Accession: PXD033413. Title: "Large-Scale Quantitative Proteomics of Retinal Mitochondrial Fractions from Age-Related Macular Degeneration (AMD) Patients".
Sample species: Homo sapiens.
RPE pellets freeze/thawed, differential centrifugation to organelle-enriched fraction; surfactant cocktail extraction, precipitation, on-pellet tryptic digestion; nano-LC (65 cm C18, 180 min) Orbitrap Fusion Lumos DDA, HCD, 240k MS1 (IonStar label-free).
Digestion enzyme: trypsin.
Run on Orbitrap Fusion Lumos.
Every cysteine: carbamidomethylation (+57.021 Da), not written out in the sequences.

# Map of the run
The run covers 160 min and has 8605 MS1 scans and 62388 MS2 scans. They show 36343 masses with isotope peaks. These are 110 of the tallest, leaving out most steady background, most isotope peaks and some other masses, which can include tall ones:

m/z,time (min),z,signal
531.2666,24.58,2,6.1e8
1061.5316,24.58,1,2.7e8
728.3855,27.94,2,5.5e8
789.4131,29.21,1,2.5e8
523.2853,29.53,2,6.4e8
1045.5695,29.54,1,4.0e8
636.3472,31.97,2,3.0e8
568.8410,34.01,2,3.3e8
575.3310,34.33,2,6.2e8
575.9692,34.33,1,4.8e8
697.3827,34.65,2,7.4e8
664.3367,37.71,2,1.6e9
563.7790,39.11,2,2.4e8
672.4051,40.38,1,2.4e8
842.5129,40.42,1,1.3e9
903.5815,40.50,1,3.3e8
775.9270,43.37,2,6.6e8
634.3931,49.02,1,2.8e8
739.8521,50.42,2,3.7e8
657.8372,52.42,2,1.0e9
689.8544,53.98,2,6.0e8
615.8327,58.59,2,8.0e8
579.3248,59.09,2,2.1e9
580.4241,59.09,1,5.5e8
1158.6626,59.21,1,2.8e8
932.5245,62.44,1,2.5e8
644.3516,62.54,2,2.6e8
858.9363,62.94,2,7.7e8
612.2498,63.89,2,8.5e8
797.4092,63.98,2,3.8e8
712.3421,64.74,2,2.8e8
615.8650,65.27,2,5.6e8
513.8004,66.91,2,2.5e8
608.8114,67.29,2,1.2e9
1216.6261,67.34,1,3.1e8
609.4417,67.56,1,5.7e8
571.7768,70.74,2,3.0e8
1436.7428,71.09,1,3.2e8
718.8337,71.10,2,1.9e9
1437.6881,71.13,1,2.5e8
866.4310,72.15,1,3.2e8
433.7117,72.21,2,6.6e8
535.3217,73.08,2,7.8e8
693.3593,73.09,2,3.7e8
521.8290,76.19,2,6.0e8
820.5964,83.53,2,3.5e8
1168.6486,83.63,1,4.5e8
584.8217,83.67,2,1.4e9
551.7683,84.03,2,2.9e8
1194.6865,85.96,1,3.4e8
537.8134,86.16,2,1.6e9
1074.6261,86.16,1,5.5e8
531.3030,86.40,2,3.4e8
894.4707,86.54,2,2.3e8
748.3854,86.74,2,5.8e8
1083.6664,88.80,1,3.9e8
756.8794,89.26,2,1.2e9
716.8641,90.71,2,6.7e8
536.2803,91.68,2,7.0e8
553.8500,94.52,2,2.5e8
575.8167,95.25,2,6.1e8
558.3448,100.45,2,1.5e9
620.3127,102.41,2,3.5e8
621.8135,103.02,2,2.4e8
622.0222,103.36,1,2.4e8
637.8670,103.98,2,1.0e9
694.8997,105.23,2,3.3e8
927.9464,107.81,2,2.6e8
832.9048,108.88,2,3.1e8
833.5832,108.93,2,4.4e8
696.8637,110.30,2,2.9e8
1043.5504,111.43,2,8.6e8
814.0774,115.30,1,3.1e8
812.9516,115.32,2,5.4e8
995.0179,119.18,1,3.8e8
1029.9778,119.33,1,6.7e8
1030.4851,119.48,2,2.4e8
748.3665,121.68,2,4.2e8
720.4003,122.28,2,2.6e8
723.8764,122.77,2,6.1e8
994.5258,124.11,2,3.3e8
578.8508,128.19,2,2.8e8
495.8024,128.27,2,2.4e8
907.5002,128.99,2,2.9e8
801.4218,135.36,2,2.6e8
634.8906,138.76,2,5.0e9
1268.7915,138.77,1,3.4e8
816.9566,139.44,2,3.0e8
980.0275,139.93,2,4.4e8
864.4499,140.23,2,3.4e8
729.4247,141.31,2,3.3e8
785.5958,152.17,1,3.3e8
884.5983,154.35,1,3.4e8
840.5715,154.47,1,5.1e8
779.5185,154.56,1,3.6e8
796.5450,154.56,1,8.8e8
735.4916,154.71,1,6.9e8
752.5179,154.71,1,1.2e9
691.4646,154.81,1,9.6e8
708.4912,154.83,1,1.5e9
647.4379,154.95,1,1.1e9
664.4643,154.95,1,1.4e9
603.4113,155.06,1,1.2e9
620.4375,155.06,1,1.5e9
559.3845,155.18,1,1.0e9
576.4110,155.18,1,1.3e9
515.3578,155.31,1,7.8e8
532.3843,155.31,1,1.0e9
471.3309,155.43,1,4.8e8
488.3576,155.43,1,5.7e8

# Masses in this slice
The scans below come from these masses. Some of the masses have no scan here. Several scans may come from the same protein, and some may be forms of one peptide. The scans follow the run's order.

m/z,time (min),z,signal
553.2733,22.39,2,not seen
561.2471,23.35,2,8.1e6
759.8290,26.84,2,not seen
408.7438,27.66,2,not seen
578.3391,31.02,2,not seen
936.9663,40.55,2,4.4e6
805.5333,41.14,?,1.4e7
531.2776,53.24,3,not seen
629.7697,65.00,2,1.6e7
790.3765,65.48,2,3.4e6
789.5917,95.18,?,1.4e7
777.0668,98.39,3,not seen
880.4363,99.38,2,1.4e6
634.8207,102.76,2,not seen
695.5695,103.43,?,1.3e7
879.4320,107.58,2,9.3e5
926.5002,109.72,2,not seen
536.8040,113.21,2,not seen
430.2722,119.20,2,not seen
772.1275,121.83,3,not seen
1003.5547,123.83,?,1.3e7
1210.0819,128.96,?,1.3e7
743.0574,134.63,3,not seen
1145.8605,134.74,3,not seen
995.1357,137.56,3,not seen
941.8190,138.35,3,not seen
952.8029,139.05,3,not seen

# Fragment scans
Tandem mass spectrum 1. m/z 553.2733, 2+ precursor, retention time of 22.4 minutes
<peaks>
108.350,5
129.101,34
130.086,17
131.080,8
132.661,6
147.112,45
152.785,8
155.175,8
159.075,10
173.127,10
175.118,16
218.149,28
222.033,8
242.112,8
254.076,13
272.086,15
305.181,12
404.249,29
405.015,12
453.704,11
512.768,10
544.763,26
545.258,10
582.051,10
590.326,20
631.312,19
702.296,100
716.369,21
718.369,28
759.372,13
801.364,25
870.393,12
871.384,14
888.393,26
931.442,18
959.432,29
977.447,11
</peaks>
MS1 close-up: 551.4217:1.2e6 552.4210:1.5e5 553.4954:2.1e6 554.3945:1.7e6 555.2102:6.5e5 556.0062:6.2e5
Ranking:
- RNNMADVSAK [high, 99%]
From: RUS family member 1 (RUSF1, Q96GQ5)
Fragment ions: 129.101 y1-H2O, 130.086 y1-NH3, 131.080 int. SA-CO, 147.112 y1, 159.075 int. SA, 218.149 y2, 305.181 y3, 404.249 y4, 544.763 precursor-NH3++, 702.296 b6, 801.364 b7, 870.393 b8-H2O, 888.393 b8, 931.442 a9, 959.432 b9

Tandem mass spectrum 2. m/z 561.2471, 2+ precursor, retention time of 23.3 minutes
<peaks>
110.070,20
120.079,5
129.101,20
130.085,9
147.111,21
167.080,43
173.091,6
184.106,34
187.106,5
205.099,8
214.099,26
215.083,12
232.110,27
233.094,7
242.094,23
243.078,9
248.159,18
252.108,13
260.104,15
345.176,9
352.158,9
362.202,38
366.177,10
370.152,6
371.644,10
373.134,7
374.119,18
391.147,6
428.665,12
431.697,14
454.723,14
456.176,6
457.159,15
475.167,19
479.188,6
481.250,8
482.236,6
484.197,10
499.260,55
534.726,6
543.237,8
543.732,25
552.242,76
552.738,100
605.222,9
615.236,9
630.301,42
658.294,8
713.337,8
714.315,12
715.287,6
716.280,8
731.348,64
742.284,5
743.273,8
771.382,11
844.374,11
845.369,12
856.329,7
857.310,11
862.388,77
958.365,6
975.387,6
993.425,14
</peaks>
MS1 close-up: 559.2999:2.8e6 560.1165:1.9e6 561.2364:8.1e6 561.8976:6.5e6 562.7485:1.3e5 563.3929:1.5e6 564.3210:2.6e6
Ranking:
- QMMTMHNTK [high, 99%]
From: ATP synthase F(0) complex subunit a (MT-ATP6, P00846)
Fragment ions: 110.070 imm H, 129.101 y1-H2O, 130.085 y1-NH3, 147.111 y1, 205.099 int. MT-CO, 215.083 int. MT-H2O, 232.110 a2, 233.094 int. MT, 242.094 b2-H2O, 243.078 b2-NH3, 248.159 y2, 252.108 int. HN, 260.104 b2, 345.176 y3-NH3, 362.202 y3, 366.177 y6++, 370.152 int. TMH, 371.644 b6-H2O++, 373.134 b3-H2O, 374.119 b3-NH3, 391.147 b3, 428.665 b7-H2O++, 431.697 y7++, 475.167 b4-NH3, 479.188 b8-H2O++, 481.250 y4-H2O, 482.236 y4-NH3, 484.197 int. TMHN, 499.260 y4, 552.242 precursor-H2O++, 552.738 precursor-NH3++, 605.222 b5-H2O, 630.301 y5, 713.337 y6-H2O, 714.315 y6-NH3, 731.348 y6, 742.284 b6-H2O, 844.374 y7-H2O, 856.329 b7-H2O, 857.310 b7-NH3, 862.388 y7, 975.387 b8, 993.425 y8

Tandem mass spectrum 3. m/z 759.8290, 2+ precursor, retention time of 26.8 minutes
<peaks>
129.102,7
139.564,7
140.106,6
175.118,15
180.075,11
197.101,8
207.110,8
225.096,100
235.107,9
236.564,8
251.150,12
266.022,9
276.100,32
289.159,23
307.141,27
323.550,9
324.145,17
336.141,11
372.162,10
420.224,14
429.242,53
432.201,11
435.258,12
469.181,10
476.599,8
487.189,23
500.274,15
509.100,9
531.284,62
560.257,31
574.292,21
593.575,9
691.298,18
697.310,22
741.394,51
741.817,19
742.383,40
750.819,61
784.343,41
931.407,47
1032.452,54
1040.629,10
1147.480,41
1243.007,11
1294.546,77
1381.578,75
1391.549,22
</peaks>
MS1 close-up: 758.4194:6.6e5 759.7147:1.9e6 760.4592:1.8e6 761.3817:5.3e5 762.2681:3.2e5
Ranking:
- HSFDTFSHQRPC [high, 99%]
From: Aldehyde dehydrogenase family 3 member A2 (ALDH3A2, P51648)
Fragment ions: 197.101 a2, 207.110 int. SF-CO, 225.096 b2, 235.107 int. SF, 276.100 y2, 372.162 b3, 432.201 y3, 469.181 b4-H2O, 487.189 b4, 560.257 y4, 691.298 y11++, 697.310 y5, 750.819 precursor-H2O++, 784.343 y6, 931.407 y7, 1032.452 y8, 1147.480 y9, 1294.546 y10, 1381.578 y11

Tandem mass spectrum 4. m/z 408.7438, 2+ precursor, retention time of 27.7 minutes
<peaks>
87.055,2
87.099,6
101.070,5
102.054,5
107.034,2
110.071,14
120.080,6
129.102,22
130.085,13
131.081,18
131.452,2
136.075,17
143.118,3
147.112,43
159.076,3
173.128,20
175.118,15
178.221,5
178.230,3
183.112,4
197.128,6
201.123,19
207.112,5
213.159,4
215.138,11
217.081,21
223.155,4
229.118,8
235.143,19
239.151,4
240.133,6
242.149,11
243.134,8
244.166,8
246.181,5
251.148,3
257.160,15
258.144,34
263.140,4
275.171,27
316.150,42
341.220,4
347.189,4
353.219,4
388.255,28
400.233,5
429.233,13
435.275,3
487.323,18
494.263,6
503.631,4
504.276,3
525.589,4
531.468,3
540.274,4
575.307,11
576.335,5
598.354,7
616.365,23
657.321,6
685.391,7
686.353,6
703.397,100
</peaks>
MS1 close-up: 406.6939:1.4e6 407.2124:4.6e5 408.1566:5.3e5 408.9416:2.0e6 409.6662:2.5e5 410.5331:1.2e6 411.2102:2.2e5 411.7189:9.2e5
Ranking:
- ISEVLQK [high, 99%]
From: Cytoskeleton-associated protein 4 (CKAP4, Q07065)
Fragment ions: 101.070 imm Q, 102.054 imm E, 129.102 y1-H2O, 130.085 y1-NH3, 147.112 y1, 173.128 a2, 183.112 b2-H2O, 201.123 b2, 213.159 int. VL, 217.081 int. SE, 229.118 int. EV, 242.149 int. LQ, 244.166 y4++, 257.160 y2-H2O, 258.144 y2-NH3, 275.171 y2, 316.150 int. SEV, 341.220 int. VLQ, 388.255 y3, 400.233 precursor-NH3++, 429.233 b4, 487.323 y4, 598.354 y5-H2O, 616.365 y5, 685.391 y6-H2O, 703.397 y6

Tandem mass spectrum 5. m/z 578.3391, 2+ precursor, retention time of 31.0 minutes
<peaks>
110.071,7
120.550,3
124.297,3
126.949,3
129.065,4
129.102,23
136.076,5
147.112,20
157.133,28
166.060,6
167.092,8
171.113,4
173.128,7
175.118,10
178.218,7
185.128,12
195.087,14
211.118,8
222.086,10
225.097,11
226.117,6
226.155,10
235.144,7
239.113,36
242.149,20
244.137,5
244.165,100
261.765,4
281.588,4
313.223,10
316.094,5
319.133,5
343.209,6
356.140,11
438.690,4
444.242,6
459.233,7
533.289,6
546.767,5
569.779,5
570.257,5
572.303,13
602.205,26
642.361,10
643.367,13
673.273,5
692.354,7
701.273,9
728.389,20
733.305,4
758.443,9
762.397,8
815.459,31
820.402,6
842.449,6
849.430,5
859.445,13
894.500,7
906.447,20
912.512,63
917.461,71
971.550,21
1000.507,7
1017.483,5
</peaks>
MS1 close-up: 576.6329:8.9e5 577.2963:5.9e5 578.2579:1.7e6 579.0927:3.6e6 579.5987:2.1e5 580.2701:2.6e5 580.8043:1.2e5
Ranking:
- GLLRIMMPPK [low, 50%]
From: Heparan sulfate 2-O-sulfotransferase 1 (HS2ST1, Q7LGA3), if the peptide is right
Fragment ions: 129.102 y1-H2O, 147.112 y1, 171.113 b2, 226.155 y2-H2O, 244.165 y2, 815.459 b7, 894.500 b8-H2O, 912.512 b8

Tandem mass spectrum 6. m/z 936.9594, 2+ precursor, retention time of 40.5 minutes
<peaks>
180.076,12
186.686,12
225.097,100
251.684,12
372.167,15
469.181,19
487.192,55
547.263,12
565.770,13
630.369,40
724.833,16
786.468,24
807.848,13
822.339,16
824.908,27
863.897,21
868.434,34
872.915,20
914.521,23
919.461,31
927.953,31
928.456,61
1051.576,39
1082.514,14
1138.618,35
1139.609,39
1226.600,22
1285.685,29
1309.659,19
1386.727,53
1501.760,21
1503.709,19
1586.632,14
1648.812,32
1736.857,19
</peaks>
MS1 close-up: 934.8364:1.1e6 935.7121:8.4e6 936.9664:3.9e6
Relative to scan 3, the neutral mass is about 354.26 Da heavier. Shared peaks include scan 3's b2, b3 and b4. Moved by the same mass: scan 3's y2 to 630.369 (y5 here), y3 to 786.468 (y6 here), y4 to 914.521 (y7 here), y5 to 1051.576 (y8 here), y6 to 1138.618 (y9 here).
Ranking:
- HSFDTFSHQRPCLLK [high, 99%]
From: Aldehyde dehydrogenase family 3 member A2 (ALDH3A2, P51648)
Fragment ions: 225.097 b2, 372.167 b3, 469.181 b4-H2O, 487.192 b4, 630.369 y5, 786.468 y6, 822.339 b7, 824.908 y13++, 863.897 b14++, 868.434 y14++, 914.521 y7, 927.953 precursor-H2O++, 928.456 precursor-NH3++, 1051.576 y8, 1138.618 y9, 1285.685 y10, 1386.727 y11, 1501.760 y12, 1648.812 y13

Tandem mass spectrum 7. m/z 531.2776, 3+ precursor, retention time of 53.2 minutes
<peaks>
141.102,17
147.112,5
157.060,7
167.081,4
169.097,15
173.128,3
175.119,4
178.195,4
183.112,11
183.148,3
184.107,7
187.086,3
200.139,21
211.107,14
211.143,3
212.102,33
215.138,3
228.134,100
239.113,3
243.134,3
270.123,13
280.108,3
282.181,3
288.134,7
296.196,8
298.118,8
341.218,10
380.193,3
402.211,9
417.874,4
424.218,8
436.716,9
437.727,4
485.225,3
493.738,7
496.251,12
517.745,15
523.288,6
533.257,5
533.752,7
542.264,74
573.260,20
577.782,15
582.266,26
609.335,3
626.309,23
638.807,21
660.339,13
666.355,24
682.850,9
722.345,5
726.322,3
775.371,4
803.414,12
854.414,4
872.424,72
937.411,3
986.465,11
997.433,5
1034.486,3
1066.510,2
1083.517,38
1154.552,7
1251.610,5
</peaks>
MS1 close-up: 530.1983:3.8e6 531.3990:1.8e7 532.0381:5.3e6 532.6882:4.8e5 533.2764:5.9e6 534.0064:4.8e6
Ranking:
- INLPAPNPDHVGGYK [high, 99%]
From: Electrogenic aspartate/glutamate antiporter SLC25A13, mitochondrial (SLC25A13, Q9UJS0)
Fragment ions: 141.102 int. PA-CO, 147.112 y1, 169.097 int. PA, 183.148 int. LP-CO, 184.107 int. PN-CO, 200.139 a2, 211.107 b2-NH3, 211.143 int. LP, 212.102 int. PN, 228.134 b2, 282.181 int. LPA, 341.218 b3, 380.193 int. PAPN, 417.874 y12+++, 424.218 y4, 436.716 y8++, 485.225 y9-NH3++, 493.738 y9++, 523.288 y5, 533.257 y10-H2O++, 533.752 y10-NH3++, 542.264 y10++, 577.782 y11++, 626.309 y12++, 660.339 y6, 682.850 y13++, 775.371 y7, 854.414 y8-H2O, 872.424 y8, 986.465 y9, 1083.517 y10, 1154.552 y11, 1251.610 y12
Likely co-fragmented peptide: EWIECAHGIGYTR/3 at m/z 531.25, with 175.119 y1, 496.251 y4, 609.335 y5, 666.355 y6, 803.414 y7, 1034.486 y9

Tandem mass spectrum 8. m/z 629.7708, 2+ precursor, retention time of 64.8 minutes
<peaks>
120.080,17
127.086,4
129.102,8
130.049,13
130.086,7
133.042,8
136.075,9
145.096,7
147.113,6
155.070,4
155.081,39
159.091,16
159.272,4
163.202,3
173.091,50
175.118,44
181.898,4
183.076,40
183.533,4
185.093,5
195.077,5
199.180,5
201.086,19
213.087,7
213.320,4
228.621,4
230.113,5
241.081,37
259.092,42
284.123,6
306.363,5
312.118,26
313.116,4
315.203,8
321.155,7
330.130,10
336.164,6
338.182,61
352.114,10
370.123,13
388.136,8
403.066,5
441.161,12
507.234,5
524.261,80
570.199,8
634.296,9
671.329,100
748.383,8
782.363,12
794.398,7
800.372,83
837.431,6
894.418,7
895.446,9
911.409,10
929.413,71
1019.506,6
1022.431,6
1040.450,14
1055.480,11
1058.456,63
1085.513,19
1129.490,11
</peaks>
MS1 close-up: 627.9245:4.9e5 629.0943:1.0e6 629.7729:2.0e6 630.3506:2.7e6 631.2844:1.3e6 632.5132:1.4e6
Ranking:
- EAEEEFWYR [high, 99%]
From: NADH dehydrogenase [ubiquinone] 1 beta subcomplex subunit 9 (NDUFB9, Q9Y6M9)
Fragment ions: 120.080 imm F, 136.075 imm Y, 159.091 imm W, 173.091 a2, 175.118 y1, 183.076 b2-H2O, 201.086 b2, 241.081 int. EE-H2O, 259.092 int. EE, 312.118 b3-H2O, 321.155 y2-NH3, 330.130 b3, 336.164 y4++, 338.182 y2, 370.123 int. EEE-H2O, 388.136 int. EEE, 441.161 b4-H2O, 507.234 y3-NH3, 524.261 y3, 570.199 b5-H2O, 671.329 y4, 782.363 y5-H2O, 800.372 y5, 911.409 y6-H2O, 929.413 y6, 1040.450 y7-H2O, 1058.456 y7, 1129.490 y8

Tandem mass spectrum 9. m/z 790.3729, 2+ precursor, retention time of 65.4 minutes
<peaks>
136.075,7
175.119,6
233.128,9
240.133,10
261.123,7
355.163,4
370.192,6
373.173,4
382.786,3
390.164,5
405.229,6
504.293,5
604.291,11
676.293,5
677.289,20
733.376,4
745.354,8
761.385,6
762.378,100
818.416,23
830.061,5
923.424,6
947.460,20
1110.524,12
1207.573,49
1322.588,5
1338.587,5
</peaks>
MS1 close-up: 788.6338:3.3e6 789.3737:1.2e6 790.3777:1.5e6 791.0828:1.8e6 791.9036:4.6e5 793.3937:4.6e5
Ranking:
- GSLDPYEGQEVMVR [high, 99%]
From: Platelet-activating factor acetylhydrolase 2, cytoplasmic (PAFAH2, Q99487)
Fragment ions: 136.075 imm Y, 175.119 y1, 233.128 int. PY-CO, 240.133 b3-H2O, 261.123 int. PY, 355.163 b4-H2O, 373.173 b4, 390.164 int. PYE, 405.229 y3, 504.293 y4, 604.291 y10++, 761.385 y6, 818.416 y7, 947.460 y8, 1110.524 y9, 1207.573 y10, 1322.588 y11

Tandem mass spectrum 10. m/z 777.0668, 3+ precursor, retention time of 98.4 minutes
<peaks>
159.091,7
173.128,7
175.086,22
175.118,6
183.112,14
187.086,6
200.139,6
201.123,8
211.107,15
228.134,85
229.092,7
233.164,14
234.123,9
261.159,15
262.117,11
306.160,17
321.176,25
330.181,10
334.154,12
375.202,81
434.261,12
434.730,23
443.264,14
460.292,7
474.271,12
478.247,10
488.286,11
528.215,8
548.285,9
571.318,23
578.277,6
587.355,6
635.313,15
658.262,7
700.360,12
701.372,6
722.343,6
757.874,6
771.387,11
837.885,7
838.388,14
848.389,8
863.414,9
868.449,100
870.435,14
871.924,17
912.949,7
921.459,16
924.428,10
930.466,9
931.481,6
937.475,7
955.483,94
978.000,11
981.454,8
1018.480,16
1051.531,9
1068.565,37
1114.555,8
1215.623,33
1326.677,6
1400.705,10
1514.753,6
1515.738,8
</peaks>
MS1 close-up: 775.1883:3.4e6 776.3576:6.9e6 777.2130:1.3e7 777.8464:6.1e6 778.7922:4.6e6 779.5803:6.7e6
Ranking:
- INFLVNNGGGQFLSPAEHISSK [high, 99%]
From: Peroxisomal trans-2-enoyl-CoA reductase (PECR, Q9BY49)
Fragment ions: 173.128 int. LS-CO, 183.112 int. LS-H2O, 200.139 a2, 201.123 int. LS, 211.107 b2-NH3, 228.134 b2, 229.092 int. NN, 233.164 int. FL-CO, 234.123 int. NF-CO, 261.159 int. FL, 262.117 int. NF, 321.176 y3, 375.202 b3, 434.261 y4, 434.730 y8++, 460.292 a4, 474.271 int. NFLV, 478.247 y9++, 488.286 b4, 548.285 int. PAEHI, 571.318 y5, 587.355 b5, 635.313 int. PAEHIS, 700.360 y6, 757.874 y15++, 863.414 y17-NH3++, 868.449 y8, 871.924 y17++, 912.949 y18-NH3++, 921.459 y18++, 937.475 y9-H2O, 955.483 y9, 978.000 y19++, 1051.531 y20++, 1068.565 y10, 1114.555 b11, 1215.623 y11, 1326.677 y12-NH3, 1400.705 y13, 1514.753 y15

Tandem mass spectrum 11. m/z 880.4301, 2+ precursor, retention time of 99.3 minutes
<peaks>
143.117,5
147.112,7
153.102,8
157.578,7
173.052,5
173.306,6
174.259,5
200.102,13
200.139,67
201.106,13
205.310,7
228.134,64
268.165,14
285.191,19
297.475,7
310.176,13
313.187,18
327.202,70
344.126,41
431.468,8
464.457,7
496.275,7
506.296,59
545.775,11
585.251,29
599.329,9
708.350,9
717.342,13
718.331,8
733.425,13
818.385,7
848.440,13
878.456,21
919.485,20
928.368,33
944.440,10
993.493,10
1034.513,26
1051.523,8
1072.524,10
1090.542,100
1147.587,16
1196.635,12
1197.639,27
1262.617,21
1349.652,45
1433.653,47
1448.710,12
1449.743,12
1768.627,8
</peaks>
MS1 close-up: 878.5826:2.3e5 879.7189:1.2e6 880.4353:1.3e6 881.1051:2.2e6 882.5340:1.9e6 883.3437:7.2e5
Ranking:
- NLVPMDPN[Deamidated]GLSDPYVK [high, 99%]
From: Protein kinase C beta type (PRKCB, P05771)
Fragment ions: 147.112 y1, 200.139 a2, 228.134 b2, 310.176 b3-NH3, 327.202 b3, 344.126 int. PMD, 506.296 y4, 545.775 y10++, 585.251 int. PN[Deamidated]GLSD, 708.350 y6, 717.342 y13++, 878.456 y8, 993.493 y9, 1034.513 b10-H2O, 1072.524 y10-H2O, 1090.542 y10, 1433.653 y13

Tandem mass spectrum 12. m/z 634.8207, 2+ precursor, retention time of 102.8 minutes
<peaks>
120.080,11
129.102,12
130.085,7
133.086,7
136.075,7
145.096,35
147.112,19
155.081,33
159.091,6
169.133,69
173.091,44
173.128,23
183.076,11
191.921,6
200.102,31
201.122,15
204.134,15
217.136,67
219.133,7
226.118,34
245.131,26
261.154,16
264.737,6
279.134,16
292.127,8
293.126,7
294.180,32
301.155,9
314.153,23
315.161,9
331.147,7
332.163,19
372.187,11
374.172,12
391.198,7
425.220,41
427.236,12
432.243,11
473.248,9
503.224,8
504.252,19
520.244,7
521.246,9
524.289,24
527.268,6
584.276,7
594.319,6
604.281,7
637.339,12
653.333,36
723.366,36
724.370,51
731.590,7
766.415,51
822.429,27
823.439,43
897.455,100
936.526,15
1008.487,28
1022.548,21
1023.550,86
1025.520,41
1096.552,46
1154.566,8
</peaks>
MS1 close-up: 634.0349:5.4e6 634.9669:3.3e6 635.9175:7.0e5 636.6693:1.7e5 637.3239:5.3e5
Ranking:
- ATAQMLEVMFK [high, 99%]
From: Lipopolysaccharide-binding protein (LBP, P18428)
Fragment ions: 120.080 imm F, 129.102 y1-H2O, 130.085 y1-NH3, 145.096 a2, 147.112 y1, 155.081 b2-H2O, 173.091 b2, 200.102 int. AQ, 226.118 b3-H2O, 294.180 y2, 372.187 b4, 374.172 int. MLE, 425.220 y3, 503.224 b5, 504.252 y8-H2O++, 524.289 y4, 653.333 y5, 766.415 y6, 897.455 y7, 1008.487 y8-NH3, 1025.520 y8, 1096.552 y9
Likely co-fragmented peptide: LMSLVSGFVEGK/2 at m/z 633.84, with 204.134 y2, 245.131 b2, 332.163 b3, 432.243 y4, 723.366 y7, 822.429 y8, 1022.548 y10

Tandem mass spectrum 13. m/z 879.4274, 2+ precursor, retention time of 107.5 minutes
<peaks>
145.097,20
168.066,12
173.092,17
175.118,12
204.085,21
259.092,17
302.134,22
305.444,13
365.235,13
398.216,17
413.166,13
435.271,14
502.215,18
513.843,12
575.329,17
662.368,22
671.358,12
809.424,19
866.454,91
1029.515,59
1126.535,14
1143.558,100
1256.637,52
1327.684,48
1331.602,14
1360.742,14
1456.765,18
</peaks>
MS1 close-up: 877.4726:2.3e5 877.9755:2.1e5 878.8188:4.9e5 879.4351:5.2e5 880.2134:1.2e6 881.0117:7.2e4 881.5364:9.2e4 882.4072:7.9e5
Ranking:
- TAEEALNYGFSGVMLR [high, 99%]
From: NADH dehydrogenase [ubiquinone] iron-sulfur protein 2, mitochondrial (NDUFS2, O75306)
Fragment ions: 145.097 a2, 173.092 b2, 175.118 y1, 259.092 int. EE, 302.134 b3, 413.166 b4-H2O, 502.215 b5, 575.329 y5, 662.368 y6, 809.424 y7, 866.454 y8, 1029.515 y9, 1126.535 y10-NH3, 1143.558 y10, 1256.637 y11, 1327.684 y12

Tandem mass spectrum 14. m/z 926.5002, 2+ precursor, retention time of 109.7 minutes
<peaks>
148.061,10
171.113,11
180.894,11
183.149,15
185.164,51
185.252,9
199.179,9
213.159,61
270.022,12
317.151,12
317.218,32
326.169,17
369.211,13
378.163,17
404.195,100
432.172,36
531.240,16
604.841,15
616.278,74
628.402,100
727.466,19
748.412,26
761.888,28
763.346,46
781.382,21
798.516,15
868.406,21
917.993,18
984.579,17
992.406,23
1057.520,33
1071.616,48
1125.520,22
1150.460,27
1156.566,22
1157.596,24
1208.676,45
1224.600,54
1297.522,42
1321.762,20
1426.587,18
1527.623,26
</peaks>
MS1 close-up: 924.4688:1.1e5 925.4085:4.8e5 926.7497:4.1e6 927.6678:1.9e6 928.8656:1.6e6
Ranking:
- TSQDVLHSWAVPTLGLK [high, 99%]
From: Cytochrome c oxidase subunit 2 (MT-CO2, P00403)
Fragment ions: 171.113 int. AV, 185.164 int. VL-CO, 213.159 int. VL, 317.218 y3, 369.211 int. AVPT, 432.172 b4, 531.240 b5, 604.841 y11++, 628.402 y6, 727.466 y7, 781.382 b7, 798.516 y8, 868.406 b8, 917.993 precursor-NH3++, 984.579 y9, 1071.616 y10, 1125.520 b10, 1208.676 y11, 1224.600 b11, 1321.762 y12

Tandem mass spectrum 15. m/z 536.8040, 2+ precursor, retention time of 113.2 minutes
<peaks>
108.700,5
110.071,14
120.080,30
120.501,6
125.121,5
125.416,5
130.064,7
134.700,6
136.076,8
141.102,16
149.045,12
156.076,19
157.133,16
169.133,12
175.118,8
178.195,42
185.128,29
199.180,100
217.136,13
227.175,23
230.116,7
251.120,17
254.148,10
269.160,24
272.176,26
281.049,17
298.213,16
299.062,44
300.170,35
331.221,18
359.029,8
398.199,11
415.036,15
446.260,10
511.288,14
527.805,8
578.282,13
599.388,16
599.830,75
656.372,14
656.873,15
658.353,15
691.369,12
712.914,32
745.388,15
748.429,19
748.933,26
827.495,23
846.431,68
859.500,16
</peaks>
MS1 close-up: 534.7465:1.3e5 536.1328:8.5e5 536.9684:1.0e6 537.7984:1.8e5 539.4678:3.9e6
Ranking:
- LITSFLELH [high, 99%]
From: Cytochrome b-245 chaperone 1 (CYBC1, Q9BQA9)
Fragment ions: 110.071 imm H, 120.080 imm F, 156.076 y1, 199.180 a2, 227.175 b2, 269.160 y2, 398.199 y3, 511.288 y4, 527.805 precursor-H2O++, 658.353 y5, 745.388 y6, 846.431 y7

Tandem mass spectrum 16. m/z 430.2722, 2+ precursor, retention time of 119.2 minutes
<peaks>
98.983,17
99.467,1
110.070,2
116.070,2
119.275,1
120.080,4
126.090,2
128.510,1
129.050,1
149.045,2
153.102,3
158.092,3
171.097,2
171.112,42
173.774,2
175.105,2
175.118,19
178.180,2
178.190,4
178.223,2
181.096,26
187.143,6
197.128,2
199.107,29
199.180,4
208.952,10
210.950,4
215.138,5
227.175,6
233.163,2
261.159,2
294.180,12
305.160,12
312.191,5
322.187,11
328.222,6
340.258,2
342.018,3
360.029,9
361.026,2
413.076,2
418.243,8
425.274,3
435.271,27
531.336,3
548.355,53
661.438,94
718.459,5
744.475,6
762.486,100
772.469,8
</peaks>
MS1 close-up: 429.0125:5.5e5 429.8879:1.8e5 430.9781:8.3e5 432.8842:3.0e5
Ranking:
- PTLLLFR [high, 99%]
From: Thioredoxin domain-containing protein 5 (TXNDC5, Q8NBS9)
Fragment ions: 120.080 imm F, 158.092 y1-NH3, 171.112 a2, 175.118 y1, 181.096 b2-H2O, 187.143 int. TL-CO, 197.128 int. TL-H2O, 199.107 b2, 199.180 int. LL-CO, 215.138 int. TL, 227.175 int. LL, 233.163 int. LF-CO, 261.159 int. LF, 294.180 b3-H2O, 305.160 y2-NH3, 312.191 b3, 322.187 y2, 328.222 int. TLL, 340.258 int. LLL, 418.243 y3-NH3, 425.274 b4, 435.271 y3, 548.355 y4, 661.438 y5, 744.475 y6-H2O, 762.486 y6

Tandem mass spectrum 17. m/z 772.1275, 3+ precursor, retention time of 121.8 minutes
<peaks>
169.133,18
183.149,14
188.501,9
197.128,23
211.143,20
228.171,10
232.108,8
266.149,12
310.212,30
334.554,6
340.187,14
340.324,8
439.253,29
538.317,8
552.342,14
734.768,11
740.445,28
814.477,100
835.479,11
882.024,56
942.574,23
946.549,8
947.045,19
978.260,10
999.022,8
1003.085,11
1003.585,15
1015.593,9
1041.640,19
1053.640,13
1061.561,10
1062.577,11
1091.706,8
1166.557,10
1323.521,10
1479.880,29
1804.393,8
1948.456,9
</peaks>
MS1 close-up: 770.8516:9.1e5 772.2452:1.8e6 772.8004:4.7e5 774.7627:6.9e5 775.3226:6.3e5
Ranking: not identified

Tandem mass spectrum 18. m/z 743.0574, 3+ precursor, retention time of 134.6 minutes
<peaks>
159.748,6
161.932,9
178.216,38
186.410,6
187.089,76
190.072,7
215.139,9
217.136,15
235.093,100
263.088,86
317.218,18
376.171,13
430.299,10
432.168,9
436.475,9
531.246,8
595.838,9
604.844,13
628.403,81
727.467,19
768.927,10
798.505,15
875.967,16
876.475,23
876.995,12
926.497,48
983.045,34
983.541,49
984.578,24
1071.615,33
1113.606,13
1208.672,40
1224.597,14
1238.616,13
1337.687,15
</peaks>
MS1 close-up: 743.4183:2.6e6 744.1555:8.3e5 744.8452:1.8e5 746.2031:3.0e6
Against scan 14, this peptide measures about 375.16 Da heavier. Recurring here: scan 14's y3, y6, y7, y8, y9, y10, y11 and y11++.
Ranking:
- MMITSQDVLHSWAVPTLGLK [high, 99%]
From: Cytochrome c oxidase subunit 2 (MT-CO2, P00403)
Fragment ions: 215.139 int. IT, 235.093 a2, 263.088 b2, 317.218 y3, 376.171 b3, 430.299 y4, 432.168 int. TSQD, 595.838 y11-H2O++, 604.844 y11++, 628.403 y6, 727.467 y7, 798.505 y8, 875.967 y16++, 876.475 y16++ isotope, 926.497 y17++, 983.045 y18++, 983.541 y18++ isotope, 984.578 y9, 1071.615 y10, 1208.672 y11

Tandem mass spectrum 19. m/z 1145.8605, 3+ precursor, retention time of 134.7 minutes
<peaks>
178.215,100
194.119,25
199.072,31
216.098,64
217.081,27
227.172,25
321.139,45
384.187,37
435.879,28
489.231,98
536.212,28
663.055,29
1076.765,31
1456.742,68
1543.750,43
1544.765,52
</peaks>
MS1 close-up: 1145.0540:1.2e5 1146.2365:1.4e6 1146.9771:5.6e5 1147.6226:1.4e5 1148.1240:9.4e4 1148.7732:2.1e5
Ranking:
- LITSFLELHCLESPTELSQSSDSEAGDPASQS [low, 60%]
From: Cytochrome b-245 chaperone 1 (CYBC1, Q9BQA9), if the peptide is right
Fragment ions: 216.098 y2-H2O, 217.081 y2-NH3, 227.172 b2, 321.139 y3, 384.187 int. PASQ, 489.231 y5, 1456.742 b12

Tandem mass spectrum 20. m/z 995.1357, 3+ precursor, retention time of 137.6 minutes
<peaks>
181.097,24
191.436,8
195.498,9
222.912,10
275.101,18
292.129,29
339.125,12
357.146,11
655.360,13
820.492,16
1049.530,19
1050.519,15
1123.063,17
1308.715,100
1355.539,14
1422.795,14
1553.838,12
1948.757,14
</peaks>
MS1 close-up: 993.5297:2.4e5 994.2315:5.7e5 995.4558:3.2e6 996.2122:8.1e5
Ranking:
- YQTDCAPNNGYFMIPLYDKGDFILK [low, 60%]
From: BOS complex subunit NOMO2 (NOMO2, Q5JPE7) (or a close relative), if the peptide is right
Fragment ions: 275.101 b2-NH3, 292.129 b2, 820.492 y7, 1123.063 y19++, 1308.715 y11

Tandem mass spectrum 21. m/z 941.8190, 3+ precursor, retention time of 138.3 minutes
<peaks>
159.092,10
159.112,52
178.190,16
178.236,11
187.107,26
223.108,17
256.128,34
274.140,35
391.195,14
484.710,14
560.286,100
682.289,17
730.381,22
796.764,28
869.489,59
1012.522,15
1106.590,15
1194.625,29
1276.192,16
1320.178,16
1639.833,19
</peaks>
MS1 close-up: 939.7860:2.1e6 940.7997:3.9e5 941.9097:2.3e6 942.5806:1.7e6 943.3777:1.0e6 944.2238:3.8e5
Ranking:
- SVSYPSLLSHITSSLMNHPVIPMANK [low, 60%]
From: Alpha-mannosidase 2 (MAN2A1, Q16706), if the peptide is right
Fragment ions: 159.112 a2, 187.107 b2, 256.128 b3-H2O, 274.140 b3, 560.286 y5, 730.381 b14++, 869.489 y8, 1639.833 y15

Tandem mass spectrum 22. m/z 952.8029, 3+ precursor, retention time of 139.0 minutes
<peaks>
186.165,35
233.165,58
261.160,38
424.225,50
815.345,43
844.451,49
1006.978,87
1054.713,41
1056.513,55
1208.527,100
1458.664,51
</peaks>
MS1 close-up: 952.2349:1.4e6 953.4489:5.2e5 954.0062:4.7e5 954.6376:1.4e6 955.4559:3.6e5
Ranking:
- LFENQLVGPESIAHIGD[Dehydrated]VMFTGTADGR [very low, 10%]
- LFENQLVGPESIAHIGDVMFTGTAD[Dehydrated]GR [very low, 10%]
- LFENQLVGPESIAHIGDVMFT[Dehydrated]GTADGR [very low, 10%]
- LFENQLVGPESIAHIGDVMFTGT[Dehydrated]ADGR [very low, 10%]
These differ only in where the modification sits.
From: Adipocyte plasma membrane-associated protein (APMAP, Q9HDC9), if the peptide is right
Fragment ions (best match): 233.165 a2, 261.160 b2, 844.451 b7, 1006.978 y20++, 1056.513 y21++, 1208.527 y12, 1458.664 y14

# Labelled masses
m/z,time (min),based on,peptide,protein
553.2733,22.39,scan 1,RNNMADVSAK,RUSF1
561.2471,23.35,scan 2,QMMTMHNTK,MT-ATP6
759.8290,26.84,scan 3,HSFDTFSHQRPC,ALDH3A2
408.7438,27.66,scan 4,ISEVLQK,CKAP4
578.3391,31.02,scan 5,GLLRIMMPPK (only a guess),"HS2ST1, if the peptide is right"
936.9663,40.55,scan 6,HSFDTFSHQRPCLLK,ALDH3A2
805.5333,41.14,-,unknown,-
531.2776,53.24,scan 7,INLPAPNPDHVGGYK,SLC25A13
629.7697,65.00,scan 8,EAEEEFWYR,NDUFB9
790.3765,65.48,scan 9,GSLDPYEGQEVMVR,PAFAH2
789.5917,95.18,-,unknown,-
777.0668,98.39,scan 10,INFLVNNGGGQFLSPAEHISSK,PECR
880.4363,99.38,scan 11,NLVPMDPN[Deamidated]GLSDPYVK,PRKCB
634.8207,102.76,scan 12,ATAQMLEVMFK,LBP
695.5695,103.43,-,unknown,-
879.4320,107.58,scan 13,TAEEALNYGFSGVMLR,NDUFS2
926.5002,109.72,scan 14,TSQDVLHSWAVPTLGLK,MT-CO2
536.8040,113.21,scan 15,LITSFLELH,CYBC1
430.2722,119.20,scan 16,PTLLLFR,TXNDC5
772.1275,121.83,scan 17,unknown,-
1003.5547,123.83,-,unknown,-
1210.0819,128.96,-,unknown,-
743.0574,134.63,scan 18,MMITSQDVLHSWAVPTLGLK,MT-CO2
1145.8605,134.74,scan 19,LITSFLELHCLESPTELSQSSDSEAGDPASQS (uncertain),"CYBC1, if the peptide is right"
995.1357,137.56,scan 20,YQTDCAPNNGYFMIPLYDKGDFILK (uncertain),"NOMO2 (or a close relative), if the peptide is right"
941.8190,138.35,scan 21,SVSYPSLLSHITSSLMNHPVIPMANK (uncertain),"MAN2A1, if the peptide is right"
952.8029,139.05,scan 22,LFENQLVGPESIAHIGD[Dehydrated]VMFTGTADGR (only a guess),"APMAP, if the peptide is right"

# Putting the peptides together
- Scans 3 and 6: 2 peptides of Aldehyde dehydrogenase family 3 member A2 (ALDH3A2, P51648). These scans cover residues 414-428 of its 485 residues.
- Scans 14 and 18: 2 peptides of Cytochrome c oxidase subunit 2 (MT-CO2, P00403). These scans cover residues 152-171 of its 227 residues.